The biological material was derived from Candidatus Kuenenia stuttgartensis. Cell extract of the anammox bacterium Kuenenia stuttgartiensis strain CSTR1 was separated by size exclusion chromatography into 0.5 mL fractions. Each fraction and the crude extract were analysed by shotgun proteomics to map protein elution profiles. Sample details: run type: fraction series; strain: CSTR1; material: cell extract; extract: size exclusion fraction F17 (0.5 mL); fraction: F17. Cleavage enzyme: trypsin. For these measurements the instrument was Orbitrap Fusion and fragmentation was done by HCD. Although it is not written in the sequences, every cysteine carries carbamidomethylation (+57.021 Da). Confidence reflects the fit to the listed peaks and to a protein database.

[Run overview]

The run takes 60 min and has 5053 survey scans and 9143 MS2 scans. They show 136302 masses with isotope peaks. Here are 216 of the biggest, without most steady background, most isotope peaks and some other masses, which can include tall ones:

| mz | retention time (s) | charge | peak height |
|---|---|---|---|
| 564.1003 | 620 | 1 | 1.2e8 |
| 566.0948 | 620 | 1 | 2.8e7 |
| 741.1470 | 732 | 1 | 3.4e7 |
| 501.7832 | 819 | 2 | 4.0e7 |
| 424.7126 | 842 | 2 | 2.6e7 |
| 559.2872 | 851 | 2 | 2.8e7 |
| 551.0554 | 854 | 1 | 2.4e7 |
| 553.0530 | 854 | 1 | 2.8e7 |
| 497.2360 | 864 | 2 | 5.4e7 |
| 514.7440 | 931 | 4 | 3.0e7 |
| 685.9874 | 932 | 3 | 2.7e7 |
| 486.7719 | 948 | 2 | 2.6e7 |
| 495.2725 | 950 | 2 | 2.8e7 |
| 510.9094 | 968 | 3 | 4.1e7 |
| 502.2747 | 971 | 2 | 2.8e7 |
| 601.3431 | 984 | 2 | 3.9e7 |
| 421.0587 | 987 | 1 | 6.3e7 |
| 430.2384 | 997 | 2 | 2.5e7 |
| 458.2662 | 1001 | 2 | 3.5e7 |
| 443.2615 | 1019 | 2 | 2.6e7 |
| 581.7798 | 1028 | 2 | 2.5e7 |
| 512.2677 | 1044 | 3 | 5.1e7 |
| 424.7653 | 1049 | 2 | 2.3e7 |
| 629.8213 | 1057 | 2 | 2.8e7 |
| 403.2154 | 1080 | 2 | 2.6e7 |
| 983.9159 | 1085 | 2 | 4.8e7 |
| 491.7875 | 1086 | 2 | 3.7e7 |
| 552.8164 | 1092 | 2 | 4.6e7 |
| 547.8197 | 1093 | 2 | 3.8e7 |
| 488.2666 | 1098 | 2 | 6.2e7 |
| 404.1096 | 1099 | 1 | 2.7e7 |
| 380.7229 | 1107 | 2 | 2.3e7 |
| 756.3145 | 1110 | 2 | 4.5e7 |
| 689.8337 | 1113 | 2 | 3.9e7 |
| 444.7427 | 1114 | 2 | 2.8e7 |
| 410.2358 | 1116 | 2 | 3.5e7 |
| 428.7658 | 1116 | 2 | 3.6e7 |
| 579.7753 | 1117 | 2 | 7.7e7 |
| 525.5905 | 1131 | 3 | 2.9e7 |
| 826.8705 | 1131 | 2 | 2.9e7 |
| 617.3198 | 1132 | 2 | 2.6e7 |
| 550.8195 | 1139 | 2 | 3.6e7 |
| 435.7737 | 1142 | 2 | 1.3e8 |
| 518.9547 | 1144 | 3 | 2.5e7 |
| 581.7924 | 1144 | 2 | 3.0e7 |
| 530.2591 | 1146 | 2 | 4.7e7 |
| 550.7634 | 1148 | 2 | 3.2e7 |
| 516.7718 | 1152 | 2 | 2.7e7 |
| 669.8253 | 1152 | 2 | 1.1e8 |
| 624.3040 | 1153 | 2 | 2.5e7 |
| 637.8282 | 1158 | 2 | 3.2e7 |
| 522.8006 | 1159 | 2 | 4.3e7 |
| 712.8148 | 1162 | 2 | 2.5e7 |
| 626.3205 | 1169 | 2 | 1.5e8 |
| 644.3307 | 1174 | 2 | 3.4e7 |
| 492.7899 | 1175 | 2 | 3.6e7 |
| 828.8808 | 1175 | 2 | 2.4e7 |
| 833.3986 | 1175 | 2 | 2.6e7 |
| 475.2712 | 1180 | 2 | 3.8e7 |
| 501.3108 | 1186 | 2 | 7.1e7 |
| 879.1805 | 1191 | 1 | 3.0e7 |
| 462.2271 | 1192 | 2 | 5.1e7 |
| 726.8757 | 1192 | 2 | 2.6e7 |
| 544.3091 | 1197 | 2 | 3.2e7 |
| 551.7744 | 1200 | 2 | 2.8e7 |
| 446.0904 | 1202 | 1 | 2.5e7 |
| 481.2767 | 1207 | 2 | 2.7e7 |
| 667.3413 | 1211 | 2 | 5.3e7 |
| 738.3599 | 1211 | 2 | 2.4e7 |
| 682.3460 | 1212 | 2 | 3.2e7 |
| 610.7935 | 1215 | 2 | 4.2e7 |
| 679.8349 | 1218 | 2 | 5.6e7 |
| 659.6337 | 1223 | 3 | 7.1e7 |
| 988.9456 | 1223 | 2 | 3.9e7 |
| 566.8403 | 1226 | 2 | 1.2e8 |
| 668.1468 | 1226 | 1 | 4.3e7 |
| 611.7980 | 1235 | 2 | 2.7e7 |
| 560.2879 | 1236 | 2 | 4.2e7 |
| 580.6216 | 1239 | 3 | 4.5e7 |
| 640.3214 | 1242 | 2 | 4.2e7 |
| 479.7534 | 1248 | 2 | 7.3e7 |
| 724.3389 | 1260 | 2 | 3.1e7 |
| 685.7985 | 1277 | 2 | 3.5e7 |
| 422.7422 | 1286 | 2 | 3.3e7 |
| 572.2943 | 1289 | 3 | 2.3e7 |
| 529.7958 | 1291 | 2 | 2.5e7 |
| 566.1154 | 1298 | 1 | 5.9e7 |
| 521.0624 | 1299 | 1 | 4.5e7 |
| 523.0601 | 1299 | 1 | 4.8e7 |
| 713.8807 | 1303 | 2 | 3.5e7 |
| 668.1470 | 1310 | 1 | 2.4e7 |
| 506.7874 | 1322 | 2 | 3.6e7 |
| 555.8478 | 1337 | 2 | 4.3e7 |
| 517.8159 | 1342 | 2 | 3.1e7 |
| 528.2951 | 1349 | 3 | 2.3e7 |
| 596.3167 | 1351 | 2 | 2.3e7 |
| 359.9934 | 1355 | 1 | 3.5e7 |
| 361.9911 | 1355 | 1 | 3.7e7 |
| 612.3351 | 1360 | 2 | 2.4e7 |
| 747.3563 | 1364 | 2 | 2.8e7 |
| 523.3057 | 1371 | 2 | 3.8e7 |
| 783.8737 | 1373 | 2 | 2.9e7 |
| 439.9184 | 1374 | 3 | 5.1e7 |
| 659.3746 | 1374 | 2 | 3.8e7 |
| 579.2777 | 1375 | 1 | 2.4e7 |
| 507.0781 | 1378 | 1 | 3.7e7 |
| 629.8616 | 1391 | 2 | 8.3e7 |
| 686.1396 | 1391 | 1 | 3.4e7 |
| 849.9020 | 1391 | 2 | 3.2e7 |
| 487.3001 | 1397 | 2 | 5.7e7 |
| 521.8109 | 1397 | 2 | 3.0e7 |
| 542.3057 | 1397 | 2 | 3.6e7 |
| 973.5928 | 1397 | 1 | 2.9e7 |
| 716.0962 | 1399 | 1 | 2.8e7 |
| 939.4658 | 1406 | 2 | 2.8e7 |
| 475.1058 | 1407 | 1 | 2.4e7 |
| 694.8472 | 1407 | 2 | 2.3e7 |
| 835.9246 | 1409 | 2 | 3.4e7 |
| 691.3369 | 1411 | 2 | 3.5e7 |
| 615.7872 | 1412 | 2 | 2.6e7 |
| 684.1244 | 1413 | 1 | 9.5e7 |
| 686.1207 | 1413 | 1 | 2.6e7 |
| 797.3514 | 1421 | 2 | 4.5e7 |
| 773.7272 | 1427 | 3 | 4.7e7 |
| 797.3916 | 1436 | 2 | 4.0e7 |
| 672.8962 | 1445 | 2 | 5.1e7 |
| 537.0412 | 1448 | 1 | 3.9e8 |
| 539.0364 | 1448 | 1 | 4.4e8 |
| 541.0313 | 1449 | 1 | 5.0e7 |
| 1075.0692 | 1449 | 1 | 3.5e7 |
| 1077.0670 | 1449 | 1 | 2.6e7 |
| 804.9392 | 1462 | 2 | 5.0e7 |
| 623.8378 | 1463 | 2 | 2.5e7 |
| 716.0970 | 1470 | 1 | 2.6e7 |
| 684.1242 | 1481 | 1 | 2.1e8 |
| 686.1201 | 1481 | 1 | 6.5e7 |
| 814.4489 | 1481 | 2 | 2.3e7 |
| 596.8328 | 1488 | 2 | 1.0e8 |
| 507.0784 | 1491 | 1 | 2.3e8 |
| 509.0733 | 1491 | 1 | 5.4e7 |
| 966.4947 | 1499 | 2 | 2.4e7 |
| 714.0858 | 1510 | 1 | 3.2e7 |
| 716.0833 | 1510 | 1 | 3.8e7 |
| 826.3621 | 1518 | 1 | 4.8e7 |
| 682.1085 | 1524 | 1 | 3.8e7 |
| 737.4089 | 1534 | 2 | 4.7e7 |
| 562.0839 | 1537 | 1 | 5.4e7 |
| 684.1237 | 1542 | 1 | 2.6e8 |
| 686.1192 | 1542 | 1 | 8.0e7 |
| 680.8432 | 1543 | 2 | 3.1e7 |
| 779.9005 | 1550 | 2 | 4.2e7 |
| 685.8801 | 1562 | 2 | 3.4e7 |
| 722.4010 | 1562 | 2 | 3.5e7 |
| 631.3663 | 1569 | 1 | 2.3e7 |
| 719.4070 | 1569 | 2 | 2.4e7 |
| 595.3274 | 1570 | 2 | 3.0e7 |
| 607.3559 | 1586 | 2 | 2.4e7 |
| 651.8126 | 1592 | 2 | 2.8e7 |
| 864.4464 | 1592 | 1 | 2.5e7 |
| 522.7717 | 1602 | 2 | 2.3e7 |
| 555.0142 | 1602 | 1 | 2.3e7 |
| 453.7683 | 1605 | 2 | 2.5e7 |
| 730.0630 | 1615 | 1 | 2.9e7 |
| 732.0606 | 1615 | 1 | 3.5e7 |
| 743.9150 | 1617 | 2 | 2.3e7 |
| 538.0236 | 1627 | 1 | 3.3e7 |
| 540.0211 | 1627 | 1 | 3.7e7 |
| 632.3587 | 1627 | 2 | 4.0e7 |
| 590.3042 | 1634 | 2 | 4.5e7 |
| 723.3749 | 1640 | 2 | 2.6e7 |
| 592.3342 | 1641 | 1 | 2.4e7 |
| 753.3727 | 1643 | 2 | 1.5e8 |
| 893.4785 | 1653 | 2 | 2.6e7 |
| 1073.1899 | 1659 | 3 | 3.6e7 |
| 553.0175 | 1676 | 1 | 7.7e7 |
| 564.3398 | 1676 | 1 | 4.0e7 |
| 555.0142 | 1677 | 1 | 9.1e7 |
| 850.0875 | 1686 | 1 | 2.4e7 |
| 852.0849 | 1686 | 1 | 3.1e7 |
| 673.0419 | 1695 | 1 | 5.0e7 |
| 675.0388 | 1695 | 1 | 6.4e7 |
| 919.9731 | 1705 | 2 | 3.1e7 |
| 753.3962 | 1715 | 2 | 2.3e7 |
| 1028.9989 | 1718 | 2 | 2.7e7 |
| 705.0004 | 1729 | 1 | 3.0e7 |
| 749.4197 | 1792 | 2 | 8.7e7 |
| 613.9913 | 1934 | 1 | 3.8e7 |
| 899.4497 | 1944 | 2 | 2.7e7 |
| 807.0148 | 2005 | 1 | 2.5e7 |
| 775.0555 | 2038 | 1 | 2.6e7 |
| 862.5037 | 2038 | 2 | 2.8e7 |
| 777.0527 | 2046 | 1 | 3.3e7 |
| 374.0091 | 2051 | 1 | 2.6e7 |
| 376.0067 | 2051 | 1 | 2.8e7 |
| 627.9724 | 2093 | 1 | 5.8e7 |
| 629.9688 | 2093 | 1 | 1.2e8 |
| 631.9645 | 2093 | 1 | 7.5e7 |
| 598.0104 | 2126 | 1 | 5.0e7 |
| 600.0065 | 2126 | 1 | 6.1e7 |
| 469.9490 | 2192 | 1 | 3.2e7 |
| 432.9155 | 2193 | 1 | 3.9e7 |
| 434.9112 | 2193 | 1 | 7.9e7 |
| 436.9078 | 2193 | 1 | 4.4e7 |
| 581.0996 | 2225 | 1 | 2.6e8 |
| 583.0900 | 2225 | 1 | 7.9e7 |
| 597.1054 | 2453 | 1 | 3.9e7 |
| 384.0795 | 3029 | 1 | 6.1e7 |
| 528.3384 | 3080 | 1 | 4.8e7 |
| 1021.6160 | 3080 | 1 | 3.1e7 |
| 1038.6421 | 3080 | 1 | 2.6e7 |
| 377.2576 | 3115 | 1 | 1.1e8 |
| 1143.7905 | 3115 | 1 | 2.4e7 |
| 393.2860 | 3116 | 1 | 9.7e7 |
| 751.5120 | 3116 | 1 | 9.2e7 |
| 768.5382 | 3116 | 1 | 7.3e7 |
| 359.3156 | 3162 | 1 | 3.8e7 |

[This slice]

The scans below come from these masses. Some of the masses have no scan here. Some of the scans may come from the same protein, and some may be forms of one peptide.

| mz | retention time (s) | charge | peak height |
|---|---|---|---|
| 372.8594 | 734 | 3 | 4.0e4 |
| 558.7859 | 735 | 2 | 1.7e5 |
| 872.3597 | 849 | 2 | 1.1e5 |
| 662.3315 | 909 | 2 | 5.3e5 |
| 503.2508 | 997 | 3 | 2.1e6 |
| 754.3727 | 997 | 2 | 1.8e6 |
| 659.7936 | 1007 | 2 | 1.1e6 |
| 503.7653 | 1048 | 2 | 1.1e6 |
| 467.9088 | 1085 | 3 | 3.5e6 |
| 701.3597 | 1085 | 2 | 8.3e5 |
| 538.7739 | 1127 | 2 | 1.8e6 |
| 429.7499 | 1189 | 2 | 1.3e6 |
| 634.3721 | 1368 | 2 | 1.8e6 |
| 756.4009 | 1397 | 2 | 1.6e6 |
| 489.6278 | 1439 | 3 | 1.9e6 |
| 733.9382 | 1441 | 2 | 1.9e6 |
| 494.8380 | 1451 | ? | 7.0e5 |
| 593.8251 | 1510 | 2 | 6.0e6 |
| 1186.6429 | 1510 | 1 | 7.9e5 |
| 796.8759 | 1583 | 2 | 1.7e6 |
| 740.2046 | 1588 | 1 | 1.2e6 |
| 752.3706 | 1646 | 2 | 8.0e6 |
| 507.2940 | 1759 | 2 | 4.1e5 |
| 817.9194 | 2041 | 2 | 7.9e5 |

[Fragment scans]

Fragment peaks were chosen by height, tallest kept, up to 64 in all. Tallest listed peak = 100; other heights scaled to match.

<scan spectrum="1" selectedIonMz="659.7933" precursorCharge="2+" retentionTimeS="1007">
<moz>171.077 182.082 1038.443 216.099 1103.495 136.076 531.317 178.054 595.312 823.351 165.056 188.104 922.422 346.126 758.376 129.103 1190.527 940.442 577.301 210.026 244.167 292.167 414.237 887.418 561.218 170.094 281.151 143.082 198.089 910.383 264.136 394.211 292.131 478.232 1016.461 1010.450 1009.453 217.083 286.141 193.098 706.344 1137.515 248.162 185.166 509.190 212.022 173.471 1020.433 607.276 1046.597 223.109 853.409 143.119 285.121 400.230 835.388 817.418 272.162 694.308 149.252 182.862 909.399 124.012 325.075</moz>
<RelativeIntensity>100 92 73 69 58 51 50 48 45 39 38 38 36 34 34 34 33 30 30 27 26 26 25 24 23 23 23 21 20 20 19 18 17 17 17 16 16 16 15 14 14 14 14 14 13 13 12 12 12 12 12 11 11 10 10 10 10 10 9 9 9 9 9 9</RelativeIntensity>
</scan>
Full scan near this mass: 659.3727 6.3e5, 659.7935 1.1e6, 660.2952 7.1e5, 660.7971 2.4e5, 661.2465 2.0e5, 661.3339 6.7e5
Ion assignments: -
What it could be: unknown

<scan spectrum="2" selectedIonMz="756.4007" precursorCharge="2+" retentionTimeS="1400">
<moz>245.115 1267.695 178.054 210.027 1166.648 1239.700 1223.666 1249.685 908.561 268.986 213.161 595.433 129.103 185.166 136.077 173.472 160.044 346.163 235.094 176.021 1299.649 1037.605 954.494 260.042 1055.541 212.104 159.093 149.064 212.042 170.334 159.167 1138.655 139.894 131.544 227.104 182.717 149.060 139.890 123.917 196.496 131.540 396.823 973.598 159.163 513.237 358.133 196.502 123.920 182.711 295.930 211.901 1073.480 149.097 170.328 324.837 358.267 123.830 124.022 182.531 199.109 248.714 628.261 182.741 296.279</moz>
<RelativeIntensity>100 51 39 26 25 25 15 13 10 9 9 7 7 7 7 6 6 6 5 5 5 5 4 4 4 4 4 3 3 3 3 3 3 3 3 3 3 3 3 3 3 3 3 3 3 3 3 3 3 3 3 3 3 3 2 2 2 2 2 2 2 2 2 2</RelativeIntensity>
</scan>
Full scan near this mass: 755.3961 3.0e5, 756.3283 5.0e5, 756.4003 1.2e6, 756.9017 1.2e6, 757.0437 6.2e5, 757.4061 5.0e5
Ion assignments:
- y2, 245.115
- y3, 346.163
- y9, 1073.480
- y11, 1299.649
- b2, 213.161
- b5, 595.433
- b8, 908.561
- b9, 1037.605
- b10, 1166.648
- b11, 1267.695
- y2-18, 227.104
- b11-18, 1249.685
- a2, 185.166
- a10, 1138.655
- a11, 1239.700
- int(PT), 199.109
What it could be:
1) IVLLRPTDEETPE	99%
Protein: Spermatogenesis-associated protein 20-like TRX domain-containing protein (kustc0978, Q1PWW7, Kuenenia stuttgartiensis)

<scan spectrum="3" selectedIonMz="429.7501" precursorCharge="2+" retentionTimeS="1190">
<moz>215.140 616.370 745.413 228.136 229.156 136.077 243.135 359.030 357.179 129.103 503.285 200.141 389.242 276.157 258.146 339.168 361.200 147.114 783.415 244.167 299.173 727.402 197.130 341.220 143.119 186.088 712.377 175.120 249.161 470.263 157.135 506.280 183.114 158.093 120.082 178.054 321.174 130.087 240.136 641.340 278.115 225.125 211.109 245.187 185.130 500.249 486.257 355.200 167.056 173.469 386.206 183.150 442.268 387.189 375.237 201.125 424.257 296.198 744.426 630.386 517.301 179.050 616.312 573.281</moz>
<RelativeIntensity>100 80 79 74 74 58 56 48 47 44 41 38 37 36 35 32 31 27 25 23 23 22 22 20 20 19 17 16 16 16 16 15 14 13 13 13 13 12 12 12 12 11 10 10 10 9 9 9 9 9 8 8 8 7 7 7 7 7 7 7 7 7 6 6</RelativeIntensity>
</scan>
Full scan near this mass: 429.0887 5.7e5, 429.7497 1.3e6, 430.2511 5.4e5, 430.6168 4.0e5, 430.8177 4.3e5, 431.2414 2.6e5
Ion assignments:
- y1, 147.114
- y2, 276.157
- y3, 389.242
- y4, 503.285
- y5, 616.370
- y6, 745.413
- b2, 243.135
- b4, 470.263
- y1-18, 129.103
- y1-17, 130.087
- y2-18, 258.146
- y4-17, 486.257
- y6-18, 727.402
- b2-18, 225.125
- a2, 215.140
- a4, 442.268
- int(EIN-18), 339.168
- int(INL), 341.220
- int(EIN), 357.179
What it could be:
1) IEINLEK	95%
Protein: Cysteine--tRNA ligase (cysS, Q1PXJ6, Kuenenia stuttgartiensis)

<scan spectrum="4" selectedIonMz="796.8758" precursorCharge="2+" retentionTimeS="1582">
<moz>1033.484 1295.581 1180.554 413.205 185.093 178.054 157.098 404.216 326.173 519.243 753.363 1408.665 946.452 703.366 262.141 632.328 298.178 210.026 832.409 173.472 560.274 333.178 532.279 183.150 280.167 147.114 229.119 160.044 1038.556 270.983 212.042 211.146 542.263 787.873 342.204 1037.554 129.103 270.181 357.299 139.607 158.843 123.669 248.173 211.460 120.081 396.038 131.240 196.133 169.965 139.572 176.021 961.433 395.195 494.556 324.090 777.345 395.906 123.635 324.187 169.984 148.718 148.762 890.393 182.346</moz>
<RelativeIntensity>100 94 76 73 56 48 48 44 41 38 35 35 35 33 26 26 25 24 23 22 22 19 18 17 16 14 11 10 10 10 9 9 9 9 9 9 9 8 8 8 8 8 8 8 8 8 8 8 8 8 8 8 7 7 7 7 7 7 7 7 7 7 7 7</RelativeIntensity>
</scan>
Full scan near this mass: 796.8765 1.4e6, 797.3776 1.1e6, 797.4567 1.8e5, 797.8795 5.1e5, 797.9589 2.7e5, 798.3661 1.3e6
Ion assignments:
- y1, 147.114
- y2, 262.141
- y3, 333.178
- y4, 404.216
- y5, 519.243
- y6, 632.328
- y7, 703.366
- y8, 832.409
- y9, 946.452
- y10, 1033.484
- y11, 1180.554
- y12, 1295.581
- y13, 1408.665
- y14^2, 753.363
- b2, 185.093
- b3, 298.178
- b4, 413.205
- b5, 560.274
- b8, 890.393
- b9, 961.433
- y1-18, 129.103
- b3-18, 280.167
- b4-18, 395.195
- b5-18, 542.263
- a2, 157.098
- a3, 270.181
- a5, 532.279
- p-18^2, 787.873
- int(PL-28), 183.150
- int(PL), 211.146
- int(LD), 229.119
- int(PLD), 326.173
- imm F, 120.081
What it could be:
1) SPLDFSNEALDAADK	99%
Protein: Cysteine--tRNA ligase (cysS, Q1PXJ6, Kuenenia stuttgartiensis)

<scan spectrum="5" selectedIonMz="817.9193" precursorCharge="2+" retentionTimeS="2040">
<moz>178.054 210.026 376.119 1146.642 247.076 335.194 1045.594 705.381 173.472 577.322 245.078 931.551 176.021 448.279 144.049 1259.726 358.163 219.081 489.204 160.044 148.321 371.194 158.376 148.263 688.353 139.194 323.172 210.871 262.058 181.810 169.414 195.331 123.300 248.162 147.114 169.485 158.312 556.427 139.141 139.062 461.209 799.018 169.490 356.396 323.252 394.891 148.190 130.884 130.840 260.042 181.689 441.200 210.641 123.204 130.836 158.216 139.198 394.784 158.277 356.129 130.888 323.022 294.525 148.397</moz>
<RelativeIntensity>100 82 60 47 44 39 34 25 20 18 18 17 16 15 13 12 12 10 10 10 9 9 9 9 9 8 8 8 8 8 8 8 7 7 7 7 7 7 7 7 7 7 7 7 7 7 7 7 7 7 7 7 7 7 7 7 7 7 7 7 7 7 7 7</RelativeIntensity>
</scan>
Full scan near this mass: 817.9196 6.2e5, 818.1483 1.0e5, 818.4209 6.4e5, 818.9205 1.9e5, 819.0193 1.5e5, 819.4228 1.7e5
Ion assignments:
- y1, 147.114
- y2, 248.162
- y3, 335.194
- y4, 448.279
- y5, 577.322
- y6, 705.381
- y8, 931.551
- y9, 1045.594
- y10, 1146.642
- y11, 1259.726
- b2, 247.076
- b3, 376.119
- b4, 489.204
- y6-17, 688.353
- a2, 219.081
- a4, 461.209
- int(DEL), 358.163
- int(LQE), 371.194
What it could be:
1) MDELTNILQEISTK	99%
Protein: Chaperone protein DnaK (hsp70, Q1Q6N6, Kuenenia stuttgartiensis)

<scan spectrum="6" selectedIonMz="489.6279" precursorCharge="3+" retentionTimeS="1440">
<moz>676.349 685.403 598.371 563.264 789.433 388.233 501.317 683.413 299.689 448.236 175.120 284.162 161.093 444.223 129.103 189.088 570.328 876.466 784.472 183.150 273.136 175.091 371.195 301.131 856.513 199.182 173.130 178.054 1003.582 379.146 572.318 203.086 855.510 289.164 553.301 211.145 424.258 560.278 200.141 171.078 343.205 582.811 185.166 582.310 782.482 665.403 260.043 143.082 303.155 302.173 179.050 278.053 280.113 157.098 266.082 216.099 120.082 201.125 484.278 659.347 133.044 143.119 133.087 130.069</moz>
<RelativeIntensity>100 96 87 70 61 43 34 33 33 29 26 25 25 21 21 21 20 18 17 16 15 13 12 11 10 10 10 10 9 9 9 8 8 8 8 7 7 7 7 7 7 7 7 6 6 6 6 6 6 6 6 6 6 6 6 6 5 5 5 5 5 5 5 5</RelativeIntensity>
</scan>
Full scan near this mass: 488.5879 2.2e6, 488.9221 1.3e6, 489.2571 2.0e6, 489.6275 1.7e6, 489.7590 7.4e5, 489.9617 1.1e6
Ion assignments:
- y1, 175.120
- y2, 289.164
- y3, 388.233
- y4, 501.317
- y5, 598.371
- y5^2, 299.689
- y6, 685.403
- y6^2, 343.205
- y7, 784.472
- b2, 200.141
- b5, 570.328
- b6, 683.413
- b7, 782.482
- b4-18, 424.258
- b5-17, 553.301
- b6-18, 665.403
- int(VSP), 284.162
- int(IEQ), 371.195
- int(IEQL), 484.278
What it could be:
1) AKIEQLVSPIVNR	99%
Protein: Chaperone protein DnaK (hsp70, Q1Q6N6, Kuenenia stuttgartiensis)
Probable second peptide in the scan: TSLLDCIR, 2+, precursor 489.26. Ions: b2 189.088, b3 302.173, y3 448.236, y4 563.264, y5 676.349, y6 789.433, y7 876.466

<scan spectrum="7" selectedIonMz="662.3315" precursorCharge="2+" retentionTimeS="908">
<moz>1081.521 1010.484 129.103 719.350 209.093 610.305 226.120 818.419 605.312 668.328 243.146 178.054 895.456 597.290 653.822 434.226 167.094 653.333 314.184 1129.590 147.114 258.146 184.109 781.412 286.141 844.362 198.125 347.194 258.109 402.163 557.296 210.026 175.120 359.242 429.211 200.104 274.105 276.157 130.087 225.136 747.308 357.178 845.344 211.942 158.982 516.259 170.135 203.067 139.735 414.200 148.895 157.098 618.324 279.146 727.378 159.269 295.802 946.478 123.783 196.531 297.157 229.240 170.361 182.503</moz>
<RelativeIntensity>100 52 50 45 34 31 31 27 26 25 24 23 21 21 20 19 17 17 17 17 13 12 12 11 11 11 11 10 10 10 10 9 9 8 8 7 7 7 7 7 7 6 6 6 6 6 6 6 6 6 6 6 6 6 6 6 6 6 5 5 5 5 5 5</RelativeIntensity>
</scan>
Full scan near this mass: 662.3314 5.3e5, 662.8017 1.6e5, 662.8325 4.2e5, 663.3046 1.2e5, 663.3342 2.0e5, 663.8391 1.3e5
Ion assignments:
- y1, 147.114
- y2, 276.157
- y3, 347.194
- y4, 434.226
- y5, 597.290
- y6, 668.328
- y7, 781.412
- y8, 895.456
- y9, 1010.484
- y10, 1081.521
- y11^2, 605.312
- b2, 243.146
- b3, 314.184
- b4, 429.211
- b7, 727.378
- y1-18, 129.103
- y1-17, 130.087
- y2-18, 258.146
- b2-18, 225.136
- b2-17, 226.120
- b3-17, 297.157
- p-18^2, 653.333
- p-17^2, 653.822
- int(ADNL), 414.200
What it could be:
1) NKADNLAYSAEK	99%
Protein: Chaperone protein DnaK (hsp70, Q1Q6N6, Kuenenia stuttgartiensis)

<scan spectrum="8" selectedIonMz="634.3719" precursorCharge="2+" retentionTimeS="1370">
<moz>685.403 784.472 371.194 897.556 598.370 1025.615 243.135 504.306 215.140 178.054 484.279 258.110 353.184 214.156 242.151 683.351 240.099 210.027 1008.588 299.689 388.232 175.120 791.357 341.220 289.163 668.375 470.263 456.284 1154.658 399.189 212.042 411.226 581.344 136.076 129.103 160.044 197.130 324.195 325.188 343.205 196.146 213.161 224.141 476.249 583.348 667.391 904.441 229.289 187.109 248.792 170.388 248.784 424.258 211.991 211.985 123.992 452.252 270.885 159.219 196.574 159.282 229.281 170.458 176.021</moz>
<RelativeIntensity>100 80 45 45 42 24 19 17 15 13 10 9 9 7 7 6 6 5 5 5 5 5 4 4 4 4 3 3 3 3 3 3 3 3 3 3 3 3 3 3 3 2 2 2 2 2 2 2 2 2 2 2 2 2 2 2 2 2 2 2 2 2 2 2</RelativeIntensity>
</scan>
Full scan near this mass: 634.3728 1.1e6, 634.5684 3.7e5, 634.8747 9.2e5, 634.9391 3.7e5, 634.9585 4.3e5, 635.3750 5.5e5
Against scan 6, the neutral mass is about 199.13 Da lighter. The peaks in common include scan 6's y1, y2, y3, y5, y5^2, y6, y6^2 and y7. Shifted by that mass: that scan's b5 to 371.194 (b3 here), b6 to 484.279 (b4 here), b7 to 583.348 (b5 here).
Ion assignments:
- y1, 175.120
- y2, 289.163
- y3, 388.232
- y5, 598.370
- y5^2, 299.689
- y6, 685.403
- y6^2, 343.205
- y7, 784.472
- y8, 897.556
- y9, 1025.615
- y10, 1154.658
- b2, 243.135
- b3, 371.194
- b4, 484.279
- b5, 583.348
- y5-17, 581.344
- y6-18, 667.391
- y6-17, 668.375
- y9-17, 1008.588
- y9-18^2, 504.306
- b3-18, 353.184
- a2, 215.140
- a4, 456.284
- int(VS), 187.109
- int(LV), 213.161
- int(QL-28), 214.156
- int(EQ-18), 240.099
- int(QL), 242.151
- int(EQ), 258.110
- int(QLV), 341.220
- int(PIVN), 424.258
- int(EQLV), 470.263
What it could be:
1) IEQLVSPIVNR	99%
Protein: Chaperone protein DnaK (hsp70, Q1Q6N6, Kuenenia stuttgartiensis)

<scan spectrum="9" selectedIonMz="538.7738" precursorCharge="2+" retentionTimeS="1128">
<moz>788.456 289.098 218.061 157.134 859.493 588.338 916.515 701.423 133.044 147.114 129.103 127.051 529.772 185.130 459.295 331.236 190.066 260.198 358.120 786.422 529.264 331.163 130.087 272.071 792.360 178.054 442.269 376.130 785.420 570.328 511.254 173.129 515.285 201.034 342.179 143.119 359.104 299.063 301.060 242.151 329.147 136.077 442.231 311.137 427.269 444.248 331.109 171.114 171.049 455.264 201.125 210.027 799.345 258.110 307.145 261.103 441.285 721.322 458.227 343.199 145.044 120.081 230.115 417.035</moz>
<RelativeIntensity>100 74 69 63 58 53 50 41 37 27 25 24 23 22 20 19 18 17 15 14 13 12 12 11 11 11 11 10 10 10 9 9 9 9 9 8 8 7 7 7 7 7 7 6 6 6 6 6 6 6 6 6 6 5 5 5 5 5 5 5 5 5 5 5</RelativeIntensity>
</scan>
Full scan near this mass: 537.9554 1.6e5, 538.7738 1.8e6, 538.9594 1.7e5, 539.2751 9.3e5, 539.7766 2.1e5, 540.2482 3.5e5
Ion assignments:
- y1, 147.114
- y2, 260.198
- y3, 331.236
- y4, 459.295
- y5, 588.338
- y6, 701.423
- y7, 788.456
- y8, 859.493
- y9, 916.515
- b2, 218.061
- b3, 289.098
- b4, 376.130
- y1-18, 129.103
- y1-17, 130.087
- y4-18, 441.285
- y4-17, 442.269
- y5-18, 570.328
- b4-18, 358.120
- b8-18, 799.345
- a1, 133.044
- a2, 190.066
- a3, 261.103
- p-18^2, 529.772
- int(AL-28), 157.134
- int(SI-28), 173.129
- int(AL), 185.130
- int(SI), 201.125
- int(EQ-28), 230.115
- int(EQ), 258.110
- int(EQA-18), 311.137
- int(EQA), 329.147
- int(IEQA), 442.231
- int(SIEQ), 458.227
What it could be:
1) CGASIEQALK	99%
Protein: Chaperone protein DnaK (hsp70, Q1Q6N6, Kuenenia stuttgartiensis)

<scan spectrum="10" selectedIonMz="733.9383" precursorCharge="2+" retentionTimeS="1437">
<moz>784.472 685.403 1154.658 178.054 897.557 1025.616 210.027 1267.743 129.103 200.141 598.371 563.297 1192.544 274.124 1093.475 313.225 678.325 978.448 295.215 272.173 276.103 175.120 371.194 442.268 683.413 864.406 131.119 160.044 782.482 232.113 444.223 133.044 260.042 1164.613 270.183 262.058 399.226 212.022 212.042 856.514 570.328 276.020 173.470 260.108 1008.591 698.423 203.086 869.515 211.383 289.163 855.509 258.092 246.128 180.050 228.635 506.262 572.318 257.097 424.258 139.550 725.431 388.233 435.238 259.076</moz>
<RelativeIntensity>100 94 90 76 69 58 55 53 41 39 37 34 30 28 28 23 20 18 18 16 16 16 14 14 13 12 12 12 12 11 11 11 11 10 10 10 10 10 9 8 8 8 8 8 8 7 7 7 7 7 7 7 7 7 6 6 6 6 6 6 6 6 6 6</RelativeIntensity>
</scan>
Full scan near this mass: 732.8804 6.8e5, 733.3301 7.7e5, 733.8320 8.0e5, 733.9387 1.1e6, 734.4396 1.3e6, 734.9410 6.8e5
The same neutral mass as scan 6, in a different charge state and at about the same time. The peaks in common include scan 6's b6, b7, y1, y2, y3, y5, y6 and y7.
Ion assignments:
- y1, 175.120
- y2, 289.163
- y3, 388.233
- y5, 598.371
- y6, 685.403
- y7, 784.472
- y8, 897.557
- y9, 1025.616
- y10, 1154.658
- y11, 1267.743
- y12^2, 698.423
- b2, 200.141
- b3, 313.225
- b4, 442.268
- b5, 570.328
- b6, 683.413
- b7, 782.482
- b8, 869.515
- y9-17, 1008.591
- b3-18, 295.215
- b4-18, 424.258
- p-17^2, 725.431
- int(IEQ), 371.194
What it could be:
1) AKIEQLVSPIVNR	99%
Protein: Chaperone protein DnaK (hsp70, Q1Q6N6, Kuenenia stuttgartiensis)

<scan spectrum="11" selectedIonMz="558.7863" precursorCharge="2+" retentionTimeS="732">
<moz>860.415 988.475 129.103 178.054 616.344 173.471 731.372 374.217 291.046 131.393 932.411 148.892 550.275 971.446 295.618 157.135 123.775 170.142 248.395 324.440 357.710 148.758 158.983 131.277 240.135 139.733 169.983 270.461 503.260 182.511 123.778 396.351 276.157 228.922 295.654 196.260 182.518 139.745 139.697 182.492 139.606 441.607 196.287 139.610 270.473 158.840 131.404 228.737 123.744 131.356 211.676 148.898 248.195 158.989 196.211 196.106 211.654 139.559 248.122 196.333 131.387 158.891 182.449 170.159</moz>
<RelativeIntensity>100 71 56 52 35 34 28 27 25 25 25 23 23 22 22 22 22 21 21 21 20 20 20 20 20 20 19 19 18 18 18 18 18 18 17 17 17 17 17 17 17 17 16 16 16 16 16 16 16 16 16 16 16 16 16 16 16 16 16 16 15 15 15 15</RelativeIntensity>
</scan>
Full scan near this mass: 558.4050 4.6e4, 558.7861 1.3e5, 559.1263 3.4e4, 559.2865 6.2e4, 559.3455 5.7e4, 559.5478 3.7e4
Ion assignments:
- y4, 374.217
- y5, 503.260
- y6, 616.344
- y7, 731.372
- y8, 860.415
- y9, 988.475
- y9-17, 971.446
- b2-17, 240.135
- p-17^2, 550.275
What it could be:
1) KQEDLEAGAR	99%
Protein: Cysteine--tRNA ligase (cysS, Q1PXJ6, Kuenenia stuttgartiensis)

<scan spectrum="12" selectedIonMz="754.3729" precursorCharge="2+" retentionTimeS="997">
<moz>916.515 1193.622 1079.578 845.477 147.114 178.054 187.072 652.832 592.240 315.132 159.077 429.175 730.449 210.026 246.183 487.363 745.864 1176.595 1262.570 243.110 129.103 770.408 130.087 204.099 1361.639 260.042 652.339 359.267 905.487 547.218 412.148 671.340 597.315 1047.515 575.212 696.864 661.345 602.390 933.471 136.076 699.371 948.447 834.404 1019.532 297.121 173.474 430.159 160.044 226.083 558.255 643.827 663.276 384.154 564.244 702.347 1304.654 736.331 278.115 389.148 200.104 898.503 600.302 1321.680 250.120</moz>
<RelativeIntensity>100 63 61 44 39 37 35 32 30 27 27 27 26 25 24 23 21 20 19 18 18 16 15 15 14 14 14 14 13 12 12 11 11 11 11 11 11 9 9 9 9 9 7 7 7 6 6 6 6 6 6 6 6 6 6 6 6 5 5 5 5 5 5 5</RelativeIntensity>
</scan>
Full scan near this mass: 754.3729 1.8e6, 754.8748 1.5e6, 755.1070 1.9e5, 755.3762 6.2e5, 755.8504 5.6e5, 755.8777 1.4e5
Ion assignments:
- y1, 147.114
- y2, 246.183
- y3, 359.267
- y4, 487.363
- y5, 602.390
- y6, 730.449
- y7, 845.477
- y8, 916.515
- y9, 1079.578
- y10, 1193.622
- y10^2, 597.315
- y11, 1321.680
- y11^2, 661.345
- y12^2, 696.864
- b2, 187.072
- b3, 315.132
- b4, 429.175
- b5, 592.240
- b6, 663.276
- b11, 1262.570
- b12, 1361.639
- y1-18, 129.103
- y1-17, 130.087
- y8-18, 898.503
- y10-17, 1176.595
- y11-17, 1304.654
- y11-18^2, 652.339
- y11-17^2, 652.832
- b3-18, 297.121
- b4-17, 412.148
- b5-17, 575.212
- a2, 159.077
- a5, 564.244
- p-17^2, 745.864
- int(AQ), 200.104
- int(QN), 243.110
- int(NY-28), 250.120
- int(NY), 278.115
- int(ADQD), 430.159
- imm Y, 136.076
What it could be:
1) DAQNYADQDKLVK	99%
Protein: Chaperone protein DnaK (hsp70, Q1Q6N6, Kuenenia stuttgartiensis)

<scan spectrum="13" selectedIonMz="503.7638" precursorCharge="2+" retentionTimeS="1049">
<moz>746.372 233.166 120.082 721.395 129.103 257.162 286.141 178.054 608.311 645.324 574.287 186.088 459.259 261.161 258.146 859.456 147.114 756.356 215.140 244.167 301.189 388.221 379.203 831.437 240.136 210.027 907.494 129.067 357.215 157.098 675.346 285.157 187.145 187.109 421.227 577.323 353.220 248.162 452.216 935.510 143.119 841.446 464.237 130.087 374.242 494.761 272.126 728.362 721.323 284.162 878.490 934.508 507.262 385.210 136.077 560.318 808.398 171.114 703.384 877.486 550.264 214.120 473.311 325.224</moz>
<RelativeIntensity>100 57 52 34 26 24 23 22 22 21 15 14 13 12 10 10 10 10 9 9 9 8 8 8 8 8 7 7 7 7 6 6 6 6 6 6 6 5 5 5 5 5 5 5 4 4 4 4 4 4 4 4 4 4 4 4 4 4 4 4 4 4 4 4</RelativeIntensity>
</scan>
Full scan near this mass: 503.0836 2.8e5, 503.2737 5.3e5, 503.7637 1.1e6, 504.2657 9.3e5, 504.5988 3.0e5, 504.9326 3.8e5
Ion assignments:
- y1, 147.114
- y2, 244.167
- y3, 301.189
- y4, 388.221
- y5, 459.259
- y6, 574.287
- y7, 645.324
- y8, 746.372
- y9, 859.456
- b2, 261.161
- y1-18, 129.103
- y1-17, 130.087
- y3-17, 284.162
- y8-18, 728.362
- y9-18, 841.446
- y9-18^2, 421.227
- a2, 233.166
- p-18^2, 494.761
- int(LT-28), 187.145
- int(LT), 215.140
- imm F, 120.082
What it could be:
1) FLTADASGPK	99%
Protein: Chaperone protein DnaK (hsp70, Q1Q6N6, Kuenenia stuttgartiensis)

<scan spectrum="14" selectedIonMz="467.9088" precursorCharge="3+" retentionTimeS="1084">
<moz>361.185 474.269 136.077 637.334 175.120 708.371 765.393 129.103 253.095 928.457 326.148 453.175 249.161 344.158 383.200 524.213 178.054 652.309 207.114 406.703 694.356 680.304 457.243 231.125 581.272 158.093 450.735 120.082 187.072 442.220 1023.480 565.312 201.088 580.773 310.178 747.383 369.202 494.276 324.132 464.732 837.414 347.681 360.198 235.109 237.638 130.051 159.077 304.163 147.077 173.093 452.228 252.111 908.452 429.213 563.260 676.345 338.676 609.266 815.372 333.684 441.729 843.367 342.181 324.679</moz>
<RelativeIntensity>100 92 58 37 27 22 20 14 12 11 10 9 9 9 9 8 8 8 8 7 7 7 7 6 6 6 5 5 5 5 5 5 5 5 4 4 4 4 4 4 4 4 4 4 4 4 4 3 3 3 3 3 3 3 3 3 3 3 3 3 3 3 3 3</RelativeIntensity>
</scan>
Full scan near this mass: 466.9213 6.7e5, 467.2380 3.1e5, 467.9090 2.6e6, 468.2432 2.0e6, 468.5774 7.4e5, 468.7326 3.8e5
Ion assignments:
- y1, 175.120
- y2, 304.163
- y3, 361.185
- y4, 474.269
- y4^2, 237.638
- y5, 637.334
- y6, 708.371
- y7, 837.414
- y8, 908.452
- y9, 1023.480
- y10^2, 580.773
- b4, 494.276
- b5, 565.312
- b6, 694.356
- b6^2, 347.681
- b7, 765.393
- b7^2, 383.200
- b8, 928.457
- b8^2, 464.732
- y1-17, 158.093
- y3-17, 344.158
- y4-17, 457.243
- b6-18, 676.345
- b6-18^2, 338.676
- b7-18, 747.383
- int(DA-28), 159.077
- int(AE-28), 173.093
- int(DA), 187.072
- int(AE), 201.088
- int(AY-28), 207.114
- int(AY), 235.109
- int(HD), 253.095
- int(HDA), 324.132
- int(KHDA), 452.228
- int(HDAE), 453.175
- imm Y, 136.077
- y10^2+i, 581.272
What it could be:
1) IKHDAEAYLGER	98%
Protein: Chaperone protein DnaK (hsp70, Q1Q6N6, Kuenenia stuttgartiensis)

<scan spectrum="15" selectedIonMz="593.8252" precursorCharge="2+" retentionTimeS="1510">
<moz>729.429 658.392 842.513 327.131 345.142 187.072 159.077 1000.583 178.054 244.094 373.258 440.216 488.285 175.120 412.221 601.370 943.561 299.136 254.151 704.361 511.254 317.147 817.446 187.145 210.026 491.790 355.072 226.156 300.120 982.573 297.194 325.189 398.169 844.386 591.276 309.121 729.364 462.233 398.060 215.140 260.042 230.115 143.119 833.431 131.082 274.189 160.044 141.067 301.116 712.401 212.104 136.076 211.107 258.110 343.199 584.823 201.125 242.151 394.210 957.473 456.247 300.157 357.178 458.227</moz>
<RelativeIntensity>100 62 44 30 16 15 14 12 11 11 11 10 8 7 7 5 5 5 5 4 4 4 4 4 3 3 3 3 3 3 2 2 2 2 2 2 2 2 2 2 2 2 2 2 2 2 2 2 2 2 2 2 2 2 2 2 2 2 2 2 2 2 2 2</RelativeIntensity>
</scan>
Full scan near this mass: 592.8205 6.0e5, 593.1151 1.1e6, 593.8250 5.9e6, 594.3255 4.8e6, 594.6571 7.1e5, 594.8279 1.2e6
Ion assignments:
- y1, 175.120
- y2, 274.189
- y3, 373.258
- y4, 488.285
- y5, 601.370
- y6, 658.392
- y7, 729.429
- y8, 842.513
- y9, 943.561
- y10, 1000.583
- b2, 187.072
- b3, 244.094
- b4, 345.142
- b5, 458.227
- y7-17, 712.401
- y10-18, 982.573
- y10-18^2, 491.790
- b4-18, 327.131
- b5-18, 440.216
- b6-18, 511.254
- a2, 159.077
- a4, 317.147
- p-18^2, 584.823
- int(TI-28), 187.145
- int(AGT-18), 212.104
- int(TI), 215.140
- int(AGT), 230.115
- int(IAG), 242.151
- int(AGTI), 343.199
- int(AGLD), 357.178
What it could be:
1) DAGTIAGLDVVR	99%
Protein: Chaperone protein DnaK (hsp70, Q1Q6N6, Kuenenia stuttgartiensis)

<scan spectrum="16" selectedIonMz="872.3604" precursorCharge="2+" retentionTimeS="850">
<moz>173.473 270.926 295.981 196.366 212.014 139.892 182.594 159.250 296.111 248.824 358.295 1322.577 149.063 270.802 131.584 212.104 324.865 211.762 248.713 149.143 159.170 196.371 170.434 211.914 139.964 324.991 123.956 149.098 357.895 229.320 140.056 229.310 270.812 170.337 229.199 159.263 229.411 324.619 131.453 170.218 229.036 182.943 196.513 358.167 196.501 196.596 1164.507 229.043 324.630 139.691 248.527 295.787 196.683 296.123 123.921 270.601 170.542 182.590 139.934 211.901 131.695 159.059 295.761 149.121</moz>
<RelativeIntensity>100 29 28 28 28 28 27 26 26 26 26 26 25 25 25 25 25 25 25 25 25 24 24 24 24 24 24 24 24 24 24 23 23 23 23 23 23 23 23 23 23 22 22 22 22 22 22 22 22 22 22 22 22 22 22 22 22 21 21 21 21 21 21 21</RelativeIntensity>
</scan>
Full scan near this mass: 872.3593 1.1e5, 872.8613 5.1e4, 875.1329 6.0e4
Ion assignments:
- y11, 1164.507
- y13, 1322.577
What it could be:
1) GGFCSAEDADSEGKEGK	60%
Protein: Spermatogenesis-associated protein 20-like TRX domain-containing protein (kustc0978, Q1PWW7, Kuenenia stuttgartiensis), if the peptide is right

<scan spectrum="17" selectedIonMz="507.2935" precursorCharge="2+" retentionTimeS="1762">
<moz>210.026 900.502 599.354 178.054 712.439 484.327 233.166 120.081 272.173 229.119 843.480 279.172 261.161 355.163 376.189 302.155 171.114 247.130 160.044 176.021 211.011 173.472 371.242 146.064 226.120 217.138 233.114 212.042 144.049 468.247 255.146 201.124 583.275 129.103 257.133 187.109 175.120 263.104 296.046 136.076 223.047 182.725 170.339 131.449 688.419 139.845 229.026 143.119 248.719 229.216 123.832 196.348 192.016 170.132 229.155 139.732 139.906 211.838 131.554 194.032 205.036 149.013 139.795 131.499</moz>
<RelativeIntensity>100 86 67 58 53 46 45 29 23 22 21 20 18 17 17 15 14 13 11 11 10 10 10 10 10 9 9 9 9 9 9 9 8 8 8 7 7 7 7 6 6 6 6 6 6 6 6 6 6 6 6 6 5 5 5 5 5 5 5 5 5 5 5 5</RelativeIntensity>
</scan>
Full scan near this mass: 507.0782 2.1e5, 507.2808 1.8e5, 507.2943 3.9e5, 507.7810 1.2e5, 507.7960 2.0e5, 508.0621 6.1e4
Ion assignments:
- y1, 175.120
- y2, 272.173
- y3, 371.242
- y4, 484.327
- y5, 599.354
- y6, 712.439
- y7, 843.480
- y8, 900.502
- b2, 171.114
- b3, 302.155
- y2-17, 255.146
- a2, 143.119
What it could be:
1) IGMLDLVPR	99%
Protein: Spermatogenesis-associated protein 20-like TRX domain-containing protein (kustc0978, Q1PWW7, Kuenenia stuttgartiensis)

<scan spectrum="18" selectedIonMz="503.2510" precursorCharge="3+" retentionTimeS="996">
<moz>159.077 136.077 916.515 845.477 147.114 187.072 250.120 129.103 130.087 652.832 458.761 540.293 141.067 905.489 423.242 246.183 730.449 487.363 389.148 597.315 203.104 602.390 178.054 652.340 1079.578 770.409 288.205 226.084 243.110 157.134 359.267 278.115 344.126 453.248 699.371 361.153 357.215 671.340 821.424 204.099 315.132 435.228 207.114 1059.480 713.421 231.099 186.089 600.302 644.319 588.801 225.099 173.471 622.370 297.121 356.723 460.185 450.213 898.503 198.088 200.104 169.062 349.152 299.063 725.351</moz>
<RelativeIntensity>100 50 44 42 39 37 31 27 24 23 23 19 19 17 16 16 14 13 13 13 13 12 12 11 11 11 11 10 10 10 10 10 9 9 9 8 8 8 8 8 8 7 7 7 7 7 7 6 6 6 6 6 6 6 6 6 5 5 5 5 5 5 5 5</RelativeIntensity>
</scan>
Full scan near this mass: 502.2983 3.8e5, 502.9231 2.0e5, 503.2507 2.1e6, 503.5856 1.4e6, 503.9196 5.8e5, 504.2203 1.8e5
The same neutral mass as scan 12, in a different charge state and at about the same time. Recurring here: that scan's y3, y4, y5, y6, y7, y8, y9 and y10^2.
Ion assignments:
- y1, 147.114
- y2, 246.183
- y3, 359.267
- y4, 487.363
- y5, 602.390
- y6, 730.449
- y7, 845.477
- y7^2, 423.242
- y8, 916.515
- y8^2, 458.761
- y9, 1079.578
- y9^2, 540.293
- y10^2, 597.315
- b2, 187.072
- b3, 315.132
- y1-18, 129.103
- y1-17, 130.087
- y6-17, 713.421
- y6-18^2, 356.723
- y6-17^2, 357.215
- y8-18, 898.503
- y10-17^2, 588.801
- y11-18^2, 652.340
- y11-17^2, 652.832
- b2-18, 169.062
- b3-18, 297.121
- a2, 159.077
- int(AQ), 200.104
- int(QN), 243.110
- int(NY-28), 250.120
- int(NY), 278.115
- int(NYA), 349.152
- imm Y, 136.077
What it could be:
1) DAQNYADQDKLVK	99%
Protein: Chaperone protein DnaK (hsp70, Q1Q6N6, Kuenenia stuttgartiensis)

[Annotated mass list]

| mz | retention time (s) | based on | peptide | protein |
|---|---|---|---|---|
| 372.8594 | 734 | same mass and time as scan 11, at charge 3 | KQEDLEAGAR | cysS |
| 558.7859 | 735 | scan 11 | KQEDLEAGAR | cysS |
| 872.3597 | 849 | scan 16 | GGFCSAEDADSEGKEGK (uncertain) | Spermatogenesis-associated protein 20-like TRX domain-containing protein (Q1PWW7), if the peptide is right |
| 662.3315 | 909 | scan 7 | NKADNLAYSAEK | hsp70 |
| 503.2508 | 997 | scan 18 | DAQNYADQDKLVK | hsp70 |
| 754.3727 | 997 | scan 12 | DAQNYADQDKLVK | hsp70 |
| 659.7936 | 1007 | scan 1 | unassigned | - |
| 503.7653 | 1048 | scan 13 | FLTADASGPK | hsp70 |
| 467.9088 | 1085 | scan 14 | IKHDAEAYLGER | hsp70 |
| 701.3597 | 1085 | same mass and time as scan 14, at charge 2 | IKHDAEAYLGER | hsp70 |
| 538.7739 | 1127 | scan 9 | CGASIEQALK | hsp70 |
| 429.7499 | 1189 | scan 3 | IEINLEK | cysS |
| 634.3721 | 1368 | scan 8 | IEQLVSPIVNR | hsp70 |
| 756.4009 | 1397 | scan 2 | IVLLRPTDEETPE | Spermatogenesis-associated protein 20-like TRX domain-containing protein (Q1PWW7) |
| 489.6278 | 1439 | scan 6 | AKIEQLVSPIVNR | hsp70 |
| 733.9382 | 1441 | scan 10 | AKIEQLVSPIVNR | hsp70 |
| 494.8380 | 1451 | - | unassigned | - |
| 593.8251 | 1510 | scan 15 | DAGTIAGLDVVR | hsp70 |
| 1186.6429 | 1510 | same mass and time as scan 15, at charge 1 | DAGTIAGLDVVR | hsp70 |
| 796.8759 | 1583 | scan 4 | SPLDFSNEALDAADK | cysS |
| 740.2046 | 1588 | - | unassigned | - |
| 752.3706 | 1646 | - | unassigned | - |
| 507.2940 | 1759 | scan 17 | IGMLDLVPR | Spermatogenesis-associated protein 20-like TRX domain-containing protein (Q1PWW7) |
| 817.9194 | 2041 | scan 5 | MDELTNILQEISTK | hsp70 |

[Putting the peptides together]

- Scans 2 and 17: 2 peptides of Spermatogenesis-associated protein 20-like TRX domain-containing protein (kustc0978, Q1PWW7, Kuenenia stuttgartiensis). These scans cover residues 198-206 and 702-714 of its 758 residues. Scan 16 may belong here too.
- Scans 3, 4 and 11: 3 peptides of Cysteine--tRNA ligase (cysS, Q1PXJ6, Kuenenia stuttgartiensis). These scans cover residues 169-185 and 311-325 of its 492 residues.
- Scans 5, 6, 7, 8, 9, 10, 12, 13, 14, 15 and 18: 9 peptides of Chaperone protein DnaK (hsp70, Q1Q6N6, Kuenenia stuttgartiensis). These scans cover residues 103-114, 136-147, 261-270, 279-301, 494-506, 513-524 and 564-577 of its 622 residues.